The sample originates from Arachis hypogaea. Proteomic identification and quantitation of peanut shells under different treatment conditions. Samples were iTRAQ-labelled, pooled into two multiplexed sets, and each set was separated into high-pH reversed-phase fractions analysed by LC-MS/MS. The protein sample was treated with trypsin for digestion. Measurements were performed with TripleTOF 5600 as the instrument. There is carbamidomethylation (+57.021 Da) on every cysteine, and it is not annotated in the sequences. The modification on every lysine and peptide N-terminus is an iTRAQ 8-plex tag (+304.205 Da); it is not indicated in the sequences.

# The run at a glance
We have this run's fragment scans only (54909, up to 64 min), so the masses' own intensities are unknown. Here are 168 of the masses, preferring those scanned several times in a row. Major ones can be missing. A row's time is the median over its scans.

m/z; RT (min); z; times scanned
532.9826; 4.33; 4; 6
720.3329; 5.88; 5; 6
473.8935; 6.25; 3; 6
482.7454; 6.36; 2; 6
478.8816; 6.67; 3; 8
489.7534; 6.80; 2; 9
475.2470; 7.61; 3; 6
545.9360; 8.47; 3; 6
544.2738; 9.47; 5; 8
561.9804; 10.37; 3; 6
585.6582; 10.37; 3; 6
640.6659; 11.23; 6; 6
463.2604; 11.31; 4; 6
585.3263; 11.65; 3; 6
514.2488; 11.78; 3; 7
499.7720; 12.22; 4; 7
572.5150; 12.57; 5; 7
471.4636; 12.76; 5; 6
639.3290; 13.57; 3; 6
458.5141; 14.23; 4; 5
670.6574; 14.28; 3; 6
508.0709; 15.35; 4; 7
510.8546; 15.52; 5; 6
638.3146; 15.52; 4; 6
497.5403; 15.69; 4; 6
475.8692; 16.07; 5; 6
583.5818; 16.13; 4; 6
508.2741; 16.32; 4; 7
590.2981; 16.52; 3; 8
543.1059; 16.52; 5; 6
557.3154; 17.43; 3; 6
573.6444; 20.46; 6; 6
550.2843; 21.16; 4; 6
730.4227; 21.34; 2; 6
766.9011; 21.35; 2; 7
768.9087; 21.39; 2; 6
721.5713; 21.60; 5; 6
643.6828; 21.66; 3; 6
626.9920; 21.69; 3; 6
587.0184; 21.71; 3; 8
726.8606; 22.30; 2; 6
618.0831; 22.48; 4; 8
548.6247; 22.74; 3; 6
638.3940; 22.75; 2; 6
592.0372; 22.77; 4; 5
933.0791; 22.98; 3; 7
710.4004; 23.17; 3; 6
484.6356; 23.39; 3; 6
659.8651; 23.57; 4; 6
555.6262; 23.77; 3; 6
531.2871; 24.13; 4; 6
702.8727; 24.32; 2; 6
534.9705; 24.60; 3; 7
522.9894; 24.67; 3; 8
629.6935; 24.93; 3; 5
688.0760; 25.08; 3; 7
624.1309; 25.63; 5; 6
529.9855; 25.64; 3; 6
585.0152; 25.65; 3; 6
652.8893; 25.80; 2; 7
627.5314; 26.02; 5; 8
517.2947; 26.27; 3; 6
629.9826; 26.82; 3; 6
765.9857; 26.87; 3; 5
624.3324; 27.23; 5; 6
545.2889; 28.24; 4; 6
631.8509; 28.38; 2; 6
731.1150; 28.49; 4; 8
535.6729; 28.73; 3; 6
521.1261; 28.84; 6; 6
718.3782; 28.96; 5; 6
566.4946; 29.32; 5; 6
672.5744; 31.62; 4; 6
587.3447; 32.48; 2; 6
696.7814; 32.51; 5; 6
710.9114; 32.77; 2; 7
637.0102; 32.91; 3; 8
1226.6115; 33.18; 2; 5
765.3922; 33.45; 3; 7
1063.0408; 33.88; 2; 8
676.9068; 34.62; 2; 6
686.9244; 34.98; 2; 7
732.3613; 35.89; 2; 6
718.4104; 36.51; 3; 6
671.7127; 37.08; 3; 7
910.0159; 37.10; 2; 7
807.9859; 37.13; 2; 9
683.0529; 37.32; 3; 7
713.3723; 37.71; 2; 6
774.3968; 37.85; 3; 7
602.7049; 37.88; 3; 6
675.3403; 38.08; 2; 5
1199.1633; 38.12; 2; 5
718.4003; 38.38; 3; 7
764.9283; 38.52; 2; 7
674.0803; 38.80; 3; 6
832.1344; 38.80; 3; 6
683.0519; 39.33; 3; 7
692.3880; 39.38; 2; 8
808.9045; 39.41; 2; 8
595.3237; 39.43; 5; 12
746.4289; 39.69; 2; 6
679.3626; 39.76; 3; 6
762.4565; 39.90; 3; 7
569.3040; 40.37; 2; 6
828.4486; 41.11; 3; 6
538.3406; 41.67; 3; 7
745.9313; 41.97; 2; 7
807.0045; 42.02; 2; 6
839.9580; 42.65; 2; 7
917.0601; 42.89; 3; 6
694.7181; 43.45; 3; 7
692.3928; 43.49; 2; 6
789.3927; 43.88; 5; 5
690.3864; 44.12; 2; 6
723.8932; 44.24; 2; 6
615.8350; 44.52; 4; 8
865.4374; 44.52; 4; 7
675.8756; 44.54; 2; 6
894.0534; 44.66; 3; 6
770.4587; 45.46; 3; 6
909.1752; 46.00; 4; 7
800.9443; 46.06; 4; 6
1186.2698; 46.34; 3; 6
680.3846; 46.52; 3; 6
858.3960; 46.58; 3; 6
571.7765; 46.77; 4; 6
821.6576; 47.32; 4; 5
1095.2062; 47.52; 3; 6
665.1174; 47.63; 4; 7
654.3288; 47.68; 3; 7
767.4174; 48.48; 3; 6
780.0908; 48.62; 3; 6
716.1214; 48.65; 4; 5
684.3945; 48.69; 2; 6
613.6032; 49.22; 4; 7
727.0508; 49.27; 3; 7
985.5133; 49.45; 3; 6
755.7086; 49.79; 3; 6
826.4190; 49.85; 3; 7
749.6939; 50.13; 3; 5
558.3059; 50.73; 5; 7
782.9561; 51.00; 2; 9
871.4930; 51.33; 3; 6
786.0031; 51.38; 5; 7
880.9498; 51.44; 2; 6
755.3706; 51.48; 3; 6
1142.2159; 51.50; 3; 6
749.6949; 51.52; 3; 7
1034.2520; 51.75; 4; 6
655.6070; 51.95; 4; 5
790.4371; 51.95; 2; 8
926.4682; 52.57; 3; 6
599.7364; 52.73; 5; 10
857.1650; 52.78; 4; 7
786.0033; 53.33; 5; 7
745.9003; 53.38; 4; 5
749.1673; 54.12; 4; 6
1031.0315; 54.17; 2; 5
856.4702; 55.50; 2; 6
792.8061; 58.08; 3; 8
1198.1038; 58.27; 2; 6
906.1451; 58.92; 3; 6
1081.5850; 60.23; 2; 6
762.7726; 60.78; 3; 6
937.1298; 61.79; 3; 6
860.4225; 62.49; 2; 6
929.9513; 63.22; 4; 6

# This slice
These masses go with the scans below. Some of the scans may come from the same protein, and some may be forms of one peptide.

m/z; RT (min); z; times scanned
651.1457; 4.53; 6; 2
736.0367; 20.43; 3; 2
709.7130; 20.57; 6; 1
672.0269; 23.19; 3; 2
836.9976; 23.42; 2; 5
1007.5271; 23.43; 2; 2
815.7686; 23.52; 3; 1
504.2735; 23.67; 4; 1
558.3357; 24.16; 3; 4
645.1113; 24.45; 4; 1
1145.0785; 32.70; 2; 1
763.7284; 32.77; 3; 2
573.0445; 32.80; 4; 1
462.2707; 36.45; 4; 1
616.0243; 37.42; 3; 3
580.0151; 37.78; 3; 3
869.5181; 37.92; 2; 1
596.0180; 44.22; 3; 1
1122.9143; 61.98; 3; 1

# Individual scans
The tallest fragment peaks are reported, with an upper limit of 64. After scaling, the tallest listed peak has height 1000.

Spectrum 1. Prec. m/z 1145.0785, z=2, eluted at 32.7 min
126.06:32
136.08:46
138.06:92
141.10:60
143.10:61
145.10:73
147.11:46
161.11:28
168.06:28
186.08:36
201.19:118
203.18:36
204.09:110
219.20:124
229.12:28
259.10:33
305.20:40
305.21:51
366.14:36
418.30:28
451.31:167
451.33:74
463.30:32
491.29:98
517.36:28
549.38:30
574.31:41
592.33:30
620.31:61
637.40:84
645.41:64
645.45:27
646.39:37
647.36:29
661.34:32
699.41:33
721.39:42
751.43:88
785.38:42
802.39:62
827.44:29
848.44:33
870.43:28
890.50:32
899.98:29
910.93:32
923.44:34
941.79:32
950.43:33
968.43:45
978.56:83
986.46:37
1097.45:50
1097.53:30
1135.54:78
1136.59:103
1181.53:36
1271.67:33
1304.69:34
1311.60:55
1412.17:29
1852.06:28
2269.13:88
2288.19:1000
Top candidate: WETCSETININWK (98%)
Peak labels: y1 451.31; y2 637.40; y3 751.43; y5 978.56; b1 491.29; b3 721.39; b5 968.43; b6 1097.45; b8 1311.60; y8-NH3 1304.69; b5-H2O 950.43; a1 463.30; a2 592.33; prec-NH3++ 1136.59

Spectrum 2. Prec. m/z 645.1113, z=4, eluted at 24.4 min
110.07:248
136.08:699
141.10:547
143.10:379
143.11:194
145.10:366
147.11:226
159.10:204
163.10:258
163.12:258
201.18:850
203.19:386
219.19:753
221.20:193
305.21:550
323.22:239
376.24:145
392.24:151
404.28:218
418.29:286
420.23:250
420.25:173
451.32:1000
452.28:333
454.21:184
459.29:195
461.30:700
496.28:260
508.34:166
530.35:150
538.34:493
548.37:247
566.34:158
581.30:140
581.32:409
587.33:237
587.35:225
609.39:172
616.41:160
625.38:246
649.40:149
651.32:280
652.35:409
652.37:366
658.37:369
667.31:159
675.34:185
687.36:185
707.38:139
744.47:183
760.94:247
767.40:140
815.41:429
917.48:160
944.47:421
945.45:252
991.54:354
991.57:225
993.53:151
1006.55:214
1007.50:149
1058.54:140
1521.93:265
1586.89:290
Top candidate: FEAYELPKPPMQSK (99%)
Peak labels: y1 451.32; y2 538.34; y6 991.57; y6++ 496.28; y8++ 760.94; b1 452.28; b2 581.32; b3 652.35; b4 815.41; b5 944.47; b8 1586.89; imm Y 136.08; cleaved tag 305.21

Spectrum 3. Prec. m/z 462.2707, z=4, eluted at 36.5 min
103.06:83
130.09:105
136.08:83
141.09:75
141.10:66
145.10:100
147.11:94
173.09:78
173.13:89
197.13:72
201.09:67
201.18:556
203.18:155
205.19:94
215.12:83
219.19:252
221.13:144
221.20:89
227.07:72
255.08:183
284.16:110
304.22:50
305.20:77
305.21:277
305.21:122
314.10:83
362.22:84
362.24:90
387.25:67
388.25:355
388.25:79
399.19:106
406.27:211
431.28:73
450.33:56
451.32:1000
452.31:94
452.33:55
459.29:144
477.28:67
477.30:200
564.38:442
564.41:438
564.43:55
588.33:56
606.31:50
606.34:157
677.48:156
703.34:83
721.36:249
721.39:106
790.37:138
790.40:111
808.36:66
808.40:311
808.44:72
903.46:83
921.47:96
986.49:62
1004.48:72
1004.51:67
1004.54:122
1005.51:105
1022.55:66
Top candidate: TAEDSLTFLLK (99%)
Peak labels: y1 451.32; y2 564.41; y3 677.48; b1 406.27; b2 477.30; b3 606.34; b4 721.36; b5 808.40; b6 921.47; b2-H2O 459.29; b3-H2O 588.33; b4-H2O 703.34; b6-H2O 903.46; b7-H2O 1004.51; cleaved tag 305.21

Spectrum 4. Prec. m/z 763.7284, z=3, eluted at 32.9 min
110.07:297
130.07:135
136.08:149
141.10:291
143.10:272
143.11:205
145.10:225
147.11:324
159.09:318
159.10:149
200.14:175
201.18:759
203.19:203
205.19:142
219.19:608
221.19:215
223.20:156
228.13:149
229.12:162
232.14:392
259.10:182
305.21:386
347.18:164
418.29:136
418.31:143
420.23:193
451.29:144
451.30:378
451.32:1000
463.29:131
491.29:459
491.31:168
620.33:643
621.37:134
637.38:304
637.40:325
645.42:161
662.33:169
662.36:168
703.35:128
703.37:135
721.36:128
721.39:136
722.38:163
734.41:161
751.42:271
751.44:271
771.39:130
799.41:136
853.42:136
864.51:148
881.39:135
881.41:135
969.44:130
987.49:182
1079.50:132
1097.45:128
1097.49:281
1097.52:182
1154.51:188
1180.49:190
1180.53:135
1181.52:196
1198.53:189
The same neutral mass as scan 1, in a different charge state and at about the same time. Shared peaks include that scan's b1, b3, y1, y2 and y3.
Top candidate: WETCSETININWK (99%)
Peak labels: y1 451.32; y2 637.40; y3 751.44; y4 864.51; b1 491.29; b2 620.33; b3 721.39; b4 881.41; b6 1097.49; b7 1198.53; y3-NH3 734.41; b3-H2O 703.37; b7-H2O 1180.53; a4 853.42; imm W 159.09; cleaved tag 305.21

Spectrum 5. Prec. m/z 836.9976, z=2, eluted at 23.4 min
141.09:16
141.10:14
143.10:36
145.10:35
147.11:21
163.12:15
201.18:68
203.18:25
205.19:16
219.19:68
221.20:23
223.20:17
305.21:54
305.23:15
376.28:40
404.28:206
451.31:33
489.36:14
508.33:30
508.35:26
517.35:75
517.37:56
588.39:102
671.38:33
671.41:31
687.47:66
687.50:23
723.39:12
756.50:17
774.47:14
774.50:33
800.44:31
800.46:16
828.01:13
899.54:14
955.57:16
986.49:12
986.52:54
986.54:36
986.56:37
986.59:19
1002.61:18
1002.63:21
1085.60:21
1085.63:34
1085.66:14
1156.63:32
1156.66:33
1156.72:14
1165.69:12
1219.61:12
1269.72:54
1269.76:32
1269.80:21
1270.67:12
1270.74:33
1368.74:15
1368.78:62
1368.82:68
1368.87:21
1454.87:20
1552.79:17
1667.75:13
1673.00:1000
Top candidate: VLAVSVEYGK (99%)
Peak labels: y1 451.31; y3 671.41; y4 800.44; y6 986.54; y7 1085.63; y8 1156.66; y9 1269.72; b1 404.28; b2 517.37; b3 588.39; b4 687.47; b5 774.50; b7 1002.61; b8 1165.69; b5-H2O 756.50; a1 376.28; a2 489.36; prec-H2O++ 828.01; prec 1673.00; cleaved tag 305.21

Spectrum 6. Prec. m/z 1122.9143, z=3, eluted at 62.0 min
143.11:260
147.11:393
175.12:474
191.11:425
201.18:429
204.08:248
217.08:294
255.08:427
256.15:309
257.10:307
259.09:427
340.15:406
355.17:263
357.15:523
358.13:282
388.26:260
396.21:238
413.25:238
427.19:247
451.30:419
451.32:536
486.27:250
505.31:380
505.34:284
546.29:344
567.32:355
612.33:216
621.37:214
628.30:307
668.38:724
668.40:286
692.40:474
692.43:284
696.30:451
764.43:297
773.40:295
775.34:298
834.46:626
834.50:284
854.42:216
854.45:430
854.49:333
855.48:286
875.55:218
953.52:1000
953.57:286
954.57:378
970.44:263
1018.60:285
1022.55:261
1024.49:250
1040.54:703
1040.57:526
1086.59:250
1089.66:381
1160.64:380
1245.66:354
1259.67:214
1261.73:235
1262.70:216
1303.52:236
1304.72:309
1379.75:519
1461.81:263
Top candidate: TVYWVSPQNPGSDVAAETAAALAAASIVFR (90%)
Peak labels: y1 175.12; y5 621.37; y6 692.40; y8 834.50; y10 1018.60; y11 1089.66; y13 1261.73; y15 1461.81; b2 505.34; b3 668.40; b4 854.49; b6 1040.57; b9 1379.75; b6-H2O 1022.55

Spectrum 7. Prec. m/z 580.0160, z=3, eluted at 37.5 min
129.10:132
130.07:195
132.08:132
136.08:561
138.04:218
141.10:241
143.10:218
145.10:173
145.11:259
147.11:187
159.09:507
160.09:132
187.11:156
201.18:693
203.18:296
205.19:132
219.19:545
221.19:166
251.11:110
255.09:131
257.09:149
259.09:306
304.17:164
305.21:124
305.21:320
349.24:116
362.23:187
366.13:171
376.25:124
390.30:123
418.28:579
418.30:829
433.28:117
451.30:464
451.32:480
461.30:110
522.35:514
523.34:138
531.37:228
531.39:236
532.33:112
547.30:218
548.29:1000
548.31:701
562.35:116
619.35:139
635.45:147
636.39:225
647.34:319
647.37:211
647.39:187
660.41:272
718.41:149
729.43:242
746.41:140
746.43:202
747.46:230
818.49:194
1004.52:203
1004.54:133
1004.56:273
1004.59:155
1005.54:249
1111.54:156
Top candidate: LLESAADVIAK (99%)
Peak labels: y1 451.32; y2 522.35; y3 635.45; b1 418.30; b2 531.39; b3 660.41; b4 747.46; b5 818.49; b7 1004.56; b4-H2O 729.43; a1 390.30

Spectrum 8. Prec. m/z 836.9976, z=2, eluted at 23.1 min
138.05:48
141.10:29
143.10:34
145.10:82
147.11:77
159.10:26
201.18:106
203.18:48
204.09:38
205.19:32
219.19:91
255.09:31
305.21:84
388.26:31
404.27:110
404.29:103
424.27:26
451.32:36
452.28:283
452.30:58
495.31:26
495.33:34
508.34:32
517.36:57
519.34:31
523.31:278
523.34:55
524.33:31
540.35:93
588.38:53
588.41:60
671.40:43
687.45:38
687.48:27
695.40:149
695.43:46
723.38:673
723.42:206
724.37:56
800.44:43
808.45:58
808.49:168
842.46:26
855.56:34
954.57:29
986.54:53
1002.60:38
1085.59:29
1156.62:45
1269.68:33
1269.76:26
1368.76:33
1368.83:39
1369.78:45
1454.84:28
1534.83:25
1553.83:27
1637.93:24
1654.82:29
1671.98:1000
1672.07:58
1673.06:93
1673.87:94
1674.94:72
Same precursor as scan 5 and at about the same time. Shared peaks include that scan's b1, b7, y1, y3, y4 and y6.
Top candidate: VLAVSVEYGK (90%)
Peak labels: y1 451.32; y2 508.34; y3 671.40; y4 800.44; y6 986.54; y7 1085.59; y9 1269.76; b1 404.29; b2 517.36; b3 588.41; b4 687.48; b7 1002.60; b6-H2O 855.56; cleaved tag 305.21

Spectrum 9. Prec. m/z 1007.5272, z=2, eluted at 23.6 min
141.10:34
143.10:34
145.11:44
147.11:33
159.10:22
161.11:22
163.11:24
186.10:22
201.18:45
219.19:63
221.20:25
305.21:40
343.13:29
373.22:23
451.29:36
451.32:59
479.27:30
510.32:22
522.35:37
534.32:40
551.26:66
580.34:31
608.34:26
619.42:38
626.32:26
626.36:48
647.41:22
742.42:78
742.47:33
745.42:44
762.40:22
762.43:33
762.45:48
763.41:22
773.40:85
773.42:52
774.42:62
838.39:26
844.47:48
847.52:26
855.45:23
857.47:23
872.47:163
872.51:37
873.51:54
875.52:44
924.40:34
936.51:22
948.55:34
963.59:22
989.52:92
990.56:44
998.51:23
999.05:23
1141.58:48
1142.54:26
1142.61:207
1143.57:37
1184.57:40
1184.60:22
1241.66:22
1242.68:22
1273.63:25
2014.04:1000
Top candidate: SSFFVPSTDGYAK (99%)
Peak labels: y1 451.32; y2 522.35; y5 857.47; y8 1142.61; y9 1241.66; b2 479.27; b4 773.42; b5 872.47; b3-H2O 608.34; a4 745.42

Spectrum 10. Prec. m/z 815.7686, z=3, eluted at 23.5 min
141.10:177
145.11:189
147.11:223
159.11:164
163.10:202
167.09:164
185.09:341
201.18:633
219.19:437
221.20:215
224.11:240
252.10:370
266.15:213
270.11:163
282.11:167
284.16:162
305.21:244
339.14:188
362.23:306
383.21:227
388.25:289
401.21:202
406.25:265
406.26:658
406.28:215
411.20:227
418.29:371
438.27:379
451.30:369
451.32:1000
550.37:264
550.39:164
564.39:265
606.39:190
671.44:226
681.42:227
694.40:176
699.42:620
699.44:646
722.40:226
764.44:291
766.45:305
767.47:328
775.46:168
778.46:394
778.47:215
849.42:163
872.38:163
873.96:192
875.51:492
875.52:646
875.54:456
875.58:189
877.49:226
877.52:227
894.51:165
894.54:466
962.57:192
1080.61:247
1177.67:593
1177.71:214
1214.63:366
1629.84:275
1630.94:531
Top candidate: TPPVPPSFPDGSSPPMVK (90%)
Peak labels: y1 451.32; y2 550.39; y3 681.42; y4 778.47; y5 875.54; y5++ 438.27; y6 962.57; y14++ 873.96; b1 406.26; b4 699.44; b6-H2O 875.52

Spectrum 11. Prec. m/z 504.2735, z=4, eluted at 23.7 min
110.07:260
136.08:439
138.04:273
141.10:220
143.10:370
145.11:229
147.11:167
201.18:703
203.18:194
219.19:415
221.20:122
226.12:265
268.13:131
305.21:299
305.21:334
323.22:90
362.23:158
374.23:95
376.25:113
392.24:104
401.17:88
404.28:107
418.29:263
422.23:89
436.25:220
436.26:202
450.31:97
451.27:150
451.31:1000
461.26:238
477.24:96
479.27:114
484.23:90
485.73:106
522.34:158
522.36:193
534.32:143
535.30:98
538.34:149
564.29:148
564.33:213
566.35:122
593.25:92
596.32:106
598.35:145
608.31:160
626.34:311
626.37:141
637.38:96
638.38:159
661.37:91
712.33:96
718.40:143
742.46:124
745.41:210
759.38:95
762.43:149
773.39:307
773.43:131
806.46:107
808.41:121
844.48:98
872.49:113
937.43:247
The same neutral mass as scan 9, at another charge and at about the same time. The peaks in common include that scan's b2, b4, b5, y1 and y2.
Top candidate: SSFFVPSTDGYAK (90%)
Peak labels: y1 451.31; y2 522.36; b1 392.24; b2 479.27; b3 626.34; b4 773.43; b5 872.49; b2-H2O 461.26; a3 598.35; int PSTD 401.17; imm Y 136.08; cleaved tag 305.21

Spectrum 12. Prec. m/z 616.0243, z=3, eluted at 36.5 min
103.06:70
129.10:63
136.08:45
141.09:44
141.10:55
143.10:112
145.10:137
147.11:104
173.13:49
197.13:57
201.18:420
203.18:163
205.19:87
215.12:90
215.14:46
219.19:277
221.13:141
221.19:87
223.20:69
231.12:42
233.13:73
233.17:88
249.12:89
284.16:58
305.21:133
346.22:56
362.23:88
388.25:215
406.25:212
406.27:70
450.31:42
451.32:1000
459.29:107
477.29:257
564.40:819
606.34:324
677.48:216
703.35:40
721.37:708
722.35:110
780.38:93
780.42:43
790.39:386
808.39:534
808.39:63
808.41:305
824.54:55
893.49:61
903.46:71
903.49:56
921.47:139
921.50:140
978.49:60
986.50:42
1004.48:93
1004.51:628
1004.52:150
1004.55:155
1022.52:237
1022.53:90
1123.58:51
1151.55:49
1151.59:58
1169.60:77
The same neutral mass as scan 3, at another charge and at about the same time. Shared peaks include that scan's b1, b2, b3, b4, b5, y1, y2 and y3.
Top candidate: TAEDSLTFLLK (99%)
Peak labels: y1 451.32; y2 564.40; y3 677.48; y4 824.54; b1 406.25; b2 477.29; b3 606.34; b4 721.37; b5 808.39; b6 921.50; b7 1022.53; b8 1169.60; b2-H2O 459.29; b4-H2O 703.35; b5-H2O 790.39; b6-H2O 903.49; b7-H2O 1004.52; b8-H2O 1151.59; int LT-H2O 197.13; int LT 215.14; int TF-CO 221.13; int TF 249.12; cleaved tag 305.21

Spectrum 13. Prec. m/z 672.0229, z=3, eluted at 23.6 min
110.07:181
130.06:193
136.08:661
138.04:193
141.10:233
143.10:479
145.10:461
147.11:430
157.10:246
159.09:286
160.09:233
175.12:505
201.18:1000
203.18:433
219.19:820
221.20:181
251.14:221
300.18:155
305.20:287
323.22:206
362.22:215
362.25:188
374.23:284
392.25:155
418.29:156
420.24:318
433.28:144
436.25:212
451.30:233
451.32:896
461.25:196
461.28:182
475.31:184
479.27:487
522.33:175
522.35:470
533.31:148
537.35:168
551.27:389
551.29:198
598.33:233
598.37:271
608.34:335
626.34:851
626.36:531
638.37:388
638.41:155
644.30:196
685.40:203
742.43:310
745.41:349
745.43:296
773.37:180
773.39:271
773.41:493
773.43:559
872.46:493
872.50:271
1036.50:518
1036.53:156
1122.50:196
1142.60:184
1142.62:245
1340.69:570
The same neutral mass as scan 9, in a different charge state and at about the same time. The peaks in common include scan 9's b2, b4, y1, y2 and y8.
Top candidate: SSFFVPSTDGYAK (99%)
Peak labels: y1 451.32; y2 522.35; y4 742.43; y8 1142.60; b2 479.27; b3 626.34; b4 773.41; y5-H2O++ 420.24; b3-H2O 608.34; a3 598.33; a4 745.41; imm Y 136.08

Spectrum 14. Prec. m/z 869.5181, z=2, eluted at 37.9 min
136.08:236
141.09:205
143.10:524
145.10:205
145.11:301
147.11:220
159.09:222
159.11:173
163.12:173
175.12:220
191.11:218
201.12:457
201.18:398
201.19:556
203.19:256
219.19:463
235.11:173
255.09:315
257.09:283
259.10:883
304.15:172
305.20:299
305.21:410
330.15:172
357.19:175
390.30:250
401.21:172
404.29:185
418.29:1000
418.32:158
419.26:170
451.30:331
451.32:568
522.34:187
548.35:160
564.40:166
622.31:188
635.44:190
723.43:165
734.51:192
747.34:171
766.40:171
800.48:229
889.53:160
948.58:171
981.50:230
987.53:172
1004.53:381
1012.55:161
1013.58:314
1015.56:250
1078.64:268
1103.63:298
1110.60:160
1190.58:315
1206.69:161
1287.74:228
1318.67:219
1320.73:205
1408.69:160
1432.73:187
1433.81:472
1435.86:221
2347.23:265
The same neutral mass as scan 7, at another charge and at about the same time. Shared peaks include that scan's b1, y1 and y3.
Top candidate: LLESAADVIAK (98%)
Peak labels: y1 451.32; y3 635.44; y4 734.51; y8 1078.64; b1 418.29; b6 889.53; b8 1103.63; b10 1287.74; b5-H2O 800.48; a1 390.30; cleaved tag 305.21

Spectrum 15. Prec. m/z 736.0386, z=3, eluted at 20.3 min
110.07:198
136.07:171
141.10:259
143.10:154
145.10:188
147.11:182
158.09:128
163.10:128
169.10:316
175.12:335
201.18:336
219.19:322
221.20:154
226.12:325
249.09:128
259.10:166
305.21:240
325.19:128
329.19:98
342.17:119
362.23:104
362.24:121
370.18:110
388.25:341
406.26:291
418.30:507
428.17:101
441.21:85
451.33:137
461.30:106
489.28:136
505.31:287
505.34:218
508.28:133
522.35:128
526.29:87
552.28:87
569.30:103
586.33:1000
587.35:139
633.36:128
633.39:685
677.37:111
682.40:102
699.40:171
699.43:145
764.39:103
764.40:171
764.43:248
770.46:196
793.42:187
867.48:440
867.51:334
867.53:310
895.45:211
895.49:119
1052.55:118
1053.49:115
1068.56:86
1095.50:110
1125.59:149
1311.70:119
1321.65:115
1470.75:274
Top candidate: TVQMMN[+0.9840]AGSNPALPQVSR (85%); TVQMMNAGSNPALPQVSR isolated at M+1 (5%)
Either deamidation, or the instrument picked a heavier isotope.
Peak labels, assuming the first: y1 175.12; y4 489.28; y5 586.33; y7 770.46; y8 867.51; y10 1068.56; y11 1125.59; b1 406.26; b3 633.39; b4 764.43; b5 895.45; y1-NH3 158.09; y5-NH3 569.30; y10-NH3++ 526.29; a5 867.48; int PQV 325.19

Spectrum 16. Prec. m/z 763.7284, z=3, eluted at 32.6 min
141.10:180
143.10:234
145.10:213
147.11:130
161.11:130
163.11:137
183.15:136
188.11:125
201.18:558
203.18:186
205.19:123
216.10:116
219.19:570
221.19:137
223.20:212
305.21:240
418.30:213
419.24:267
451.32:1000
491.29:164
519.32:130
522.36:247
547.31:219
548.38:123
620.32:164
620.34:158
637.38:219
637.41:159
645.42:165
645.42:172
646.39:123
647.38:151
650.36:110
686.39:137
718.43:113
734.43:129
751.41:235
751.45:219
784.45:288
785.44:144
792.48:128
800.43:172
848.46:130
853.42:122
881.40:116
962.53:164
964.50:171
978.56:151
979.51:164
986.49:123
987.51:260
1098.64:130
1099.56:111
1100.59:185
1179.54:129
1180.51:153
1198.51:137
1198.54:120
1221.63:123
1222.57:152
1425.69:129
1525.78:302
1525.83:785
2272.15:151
The same precursor as scan 4 and at about the same time. Recurring here: scan 4's b1, b2, b4, b7, y1, y2 and y3.
Top candidate: WETCSETININWK (99%)
Peak labels: y1 451.32; y2 637.41; y3 751.45; y5 978.56; b1 491.29; b2 620.34; b4 881.40; b7 1198.54; b9 1425.69; b7-H2O 1180.51; a4 853.42; cleaved tag 305.21

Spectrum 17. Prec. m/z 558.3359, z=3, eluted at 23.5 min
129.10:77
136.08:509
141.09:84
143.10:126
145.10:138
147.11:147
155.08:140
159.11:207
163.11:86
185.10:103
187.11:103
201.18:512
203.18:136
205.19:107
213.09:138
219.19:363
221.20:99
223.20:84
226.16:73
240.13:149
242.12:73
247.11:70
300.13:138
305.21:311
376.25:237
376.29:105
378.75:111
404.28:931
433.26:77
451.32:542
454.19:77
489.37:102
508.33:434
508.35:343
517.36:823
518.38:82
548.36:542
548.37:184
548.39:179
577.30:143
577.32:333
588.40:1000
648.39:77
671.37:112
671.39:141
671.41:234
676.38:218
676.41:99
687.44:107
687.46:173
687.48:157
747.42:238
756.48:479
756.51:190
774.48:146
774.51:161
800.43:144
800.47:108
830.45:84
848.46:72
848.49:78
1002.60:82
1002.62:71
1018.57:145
Same neutral mass as scan 5, at another charge and at about the same time. The peaks in common include that scan's b1, b3, b4, b5, b7, y1, y3 and y4.
Top candidate: VLAVSVEYGK (99%)
Peak labels: y1 451.32; y2 508.35; y3 671.41; y4 800.43; b1 404.28; b2 517.36; b3 588.40; b4 687.46; b5 774.51; b7 1002.60; b5-H2O 756.48; a1 376.29; a2 489.37; int VS 187.11; imm Y 136.08

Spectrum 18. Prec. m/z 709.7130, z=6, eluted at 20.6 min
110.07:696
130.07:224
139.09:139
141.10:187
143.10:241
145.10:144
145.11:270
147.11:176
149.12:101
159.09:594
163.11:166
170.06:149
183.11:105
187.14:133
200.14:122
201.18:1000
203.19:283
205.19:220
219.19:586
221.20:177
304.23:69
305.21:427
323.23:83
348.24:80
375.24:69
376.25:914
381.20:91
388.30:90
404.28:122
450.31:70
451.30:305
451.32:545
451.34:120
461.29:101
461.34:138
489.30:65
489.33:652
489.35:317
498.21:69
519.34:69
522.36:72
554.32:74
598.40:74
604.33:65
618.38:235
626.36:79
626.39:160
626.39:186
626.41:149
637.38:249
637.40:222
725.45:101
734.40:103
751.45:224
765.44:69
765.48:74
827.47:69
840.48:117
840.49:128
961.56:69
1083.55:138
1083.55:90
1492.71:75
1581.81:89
Relative to scan 4, this peptide measures about 1964.07 Da heavier. The peaks in common include scan 4's y1, y2 and y3.
Top candidate: ALHVDQDHKPSKWETCSETININWK (90%)
Peak labels: y1 451.32; y2 637.40; y3 751.45; b1 376.25; b2 489.33; b3 626.39; b4 725.45; b5 840.49; b7 1083.55; b19++ 1581.81; a2 461.34; a3 598.40; imm H 110.07; imm W 159.09; cleaved tag 305.21

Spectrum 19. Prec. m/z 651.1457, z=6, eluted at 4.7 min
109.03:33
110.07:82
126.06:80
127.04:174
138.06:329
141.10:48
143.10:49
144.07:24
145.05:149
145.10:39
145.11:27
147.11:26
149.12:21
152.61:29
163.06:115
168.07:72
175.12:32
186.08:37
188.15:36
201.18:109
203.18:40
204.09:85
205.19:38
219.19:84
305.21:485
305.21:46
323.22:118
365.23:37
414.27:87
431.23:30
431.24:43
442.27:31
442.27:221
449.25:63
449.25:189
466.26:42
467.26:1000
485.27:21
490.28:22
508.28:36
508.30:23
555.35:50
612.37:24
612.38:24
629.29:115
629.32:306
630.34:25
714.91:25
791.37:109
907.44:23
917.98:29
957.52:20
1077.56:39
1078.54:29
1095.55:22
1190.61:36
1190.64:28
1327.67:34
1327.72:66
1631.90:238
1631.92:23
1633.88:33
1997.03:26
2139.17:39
Top candidate: no peptide assigned

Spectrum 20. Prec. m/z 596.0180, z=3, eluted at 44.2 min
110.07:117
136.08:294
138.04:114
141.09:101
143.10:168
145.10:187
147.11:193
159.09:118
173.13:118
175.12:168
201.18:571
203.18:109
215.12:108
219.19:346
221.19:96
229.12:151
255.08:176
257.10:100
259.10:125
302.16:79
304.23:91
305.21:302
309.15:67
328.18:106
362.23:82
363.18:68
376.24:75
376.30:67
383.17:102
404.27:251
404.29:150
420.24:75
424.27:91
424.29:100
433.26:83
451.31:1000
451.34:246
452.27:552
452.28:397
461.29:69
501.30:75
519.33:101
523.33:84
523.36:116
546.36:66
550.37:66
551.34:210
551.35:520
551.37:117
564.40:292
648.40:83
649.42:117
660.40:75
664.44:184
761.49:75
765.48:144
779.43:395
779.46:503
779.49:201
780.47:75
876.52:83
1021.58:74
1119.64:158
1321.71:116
Top candidate: FVIDIENSLK (95%)
Peak labels: y1 451.31; y2 564.40; y4 765.48; b1 452.28; b2 551.35; b3 664.44; b4 779.46; b6 1021.58; y5-H2O 876.52; a1 424.29; a2 523.36; cleaved tag 305.21

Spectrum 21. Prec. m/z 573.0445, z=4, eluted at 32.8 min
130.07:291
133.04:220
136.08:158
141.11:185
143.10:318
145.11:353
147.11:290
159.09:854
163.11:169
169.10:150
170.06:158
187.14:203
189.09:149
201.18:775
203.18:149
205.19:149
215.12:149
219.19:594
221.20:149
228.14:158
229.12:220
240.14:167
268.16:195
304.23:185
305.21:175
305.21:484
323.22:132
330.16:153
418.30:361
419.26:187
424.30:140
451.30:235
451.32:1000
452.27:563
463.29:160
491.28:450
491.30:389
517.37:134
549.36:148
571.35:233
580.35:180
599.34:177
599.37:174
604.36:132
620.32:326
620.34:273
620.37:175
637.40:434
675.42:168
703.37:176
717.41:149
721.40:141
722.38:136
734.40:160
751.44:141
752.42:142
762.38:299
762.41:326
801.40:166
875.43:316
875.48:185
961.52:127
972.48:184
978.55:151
Same neutral mass as scan 1, at another charge and at about the same time. Shared peaks include scan 1's b1, y1, y2, y3 and y5.
Top candidate: WETCSETININWK (99%)
Peak labels: y1 451.32; y2 637.40; y3 751.44; y5 978.55; b1 491.30; b2 620.34; y2-NH3 620.37; b3-H2O 703.37; imm C(cam) 133.04; imm W 159.09; cleaved tag 305.21

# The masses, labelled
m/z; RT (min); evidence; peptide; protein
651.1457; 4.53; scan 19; unassigned; -
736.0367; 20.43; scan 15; TVQMMN[+0.9840]AGSNPALPQVSR; Zinc finger CCCH domain-containing protein (A0A444XUN6)
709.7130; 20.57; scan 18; ALHVDQDHKPSKWETCSETININWK; a variant or close relative of Carboxypeptidase (A0A445EN51)
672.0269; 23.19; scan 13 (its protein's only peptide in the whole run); SSFFVPSTDGYAK; Very-long-chain 3-oxoacyl-CoA reductase (A0A444X096) (rests on one peptide)
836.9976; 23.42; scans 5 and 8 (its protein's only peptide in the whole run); VLAVSVEYGK; Alpha/beta hydrolase fold-3 domain-containing protein (A0A444X3C5) (rests on one peptide)
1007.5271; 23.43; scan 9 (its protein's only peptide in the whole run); SSFFVPSTDGYAK; Very-long-chain 3-oxoacyl-CoA reductase (A0A444X096) (rests on one peptide)
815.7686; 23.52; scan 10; TPPVPPSFPDGSSPPMVK; Zinc finger CCCH domain-containing protein (A0A444XUN6)
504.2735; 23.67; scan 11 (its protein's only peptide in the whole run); SSFFVPSTDGYAK; Very-long-chain 3-oxoacyl-CoA reductase (A0A444X096) (rests on one peptide)
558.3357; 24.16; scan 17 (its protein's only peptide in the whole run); VLAVSVEYGK; Alpha/beta hydrolase fold-3 domain-containing protein (A0A444X3C5) (rests on one peptide)
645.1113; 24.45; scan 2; FEAYELPKPPMQSK; AP-4 complex subunit epsilon (A0A444WV44)
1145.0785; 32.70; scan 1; WETCSETININWK; a variant or close relative of Carboxypeptidase (A0A445EN51)
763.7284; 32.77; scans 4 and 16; WETCSETININWK; a variant or close relative of Carboxypeptidase (A0A445EN51)
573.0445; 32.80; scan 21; WETCSETININWK; a variant or close relative of Carboxypeptidase (A0A445EN51)
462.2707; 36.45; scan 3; TAEDSLTFLLK; Carboxypeptidase (A0A445EN51)
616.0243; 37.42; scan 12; TAEDSLTFLLK; Carboxypeptidase (A0A445EN51)
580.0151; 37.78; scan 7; LLESAADVIAK; AP-4 complex subunit epsilon (A0A444WV44)
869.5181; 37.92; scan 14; LLESAADVIAK; AP-4 complex subunit epsilon (A0A444WV44)
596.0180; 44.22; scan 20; FVIDIENSLK; Enoyl reductase (ER) domain-containing protein (A0A445BAT0)
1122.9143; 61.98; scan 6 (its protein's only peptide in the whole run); TVYWVSPQNPGSDVAAETAAALAAASIVFR; Endoglucanase (A0A445CXX7) (rests on one peptide)

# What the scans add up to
- Scans 1, 3, 4, 12, 16, 18 and 21: 3 peptides of Carboxypeptidase (Ahy_A01g001402, A0A445EN51) or of its close relatives.
- Scans 2, 7 and 14: 2 peptides of AP-4 complex subunit epsilon (Ahy_Scaffold1g107287, A0A444WV44). These scans cover residues 322-332 and 683-696 of its 973 residues.
- Scans 10 and 15: 2 peptides of Zinc finger CCCH domain-containing protein (Ahy_B09g099446, A0A444XUN6). These scans cover residues 72-107 of its 292 residues.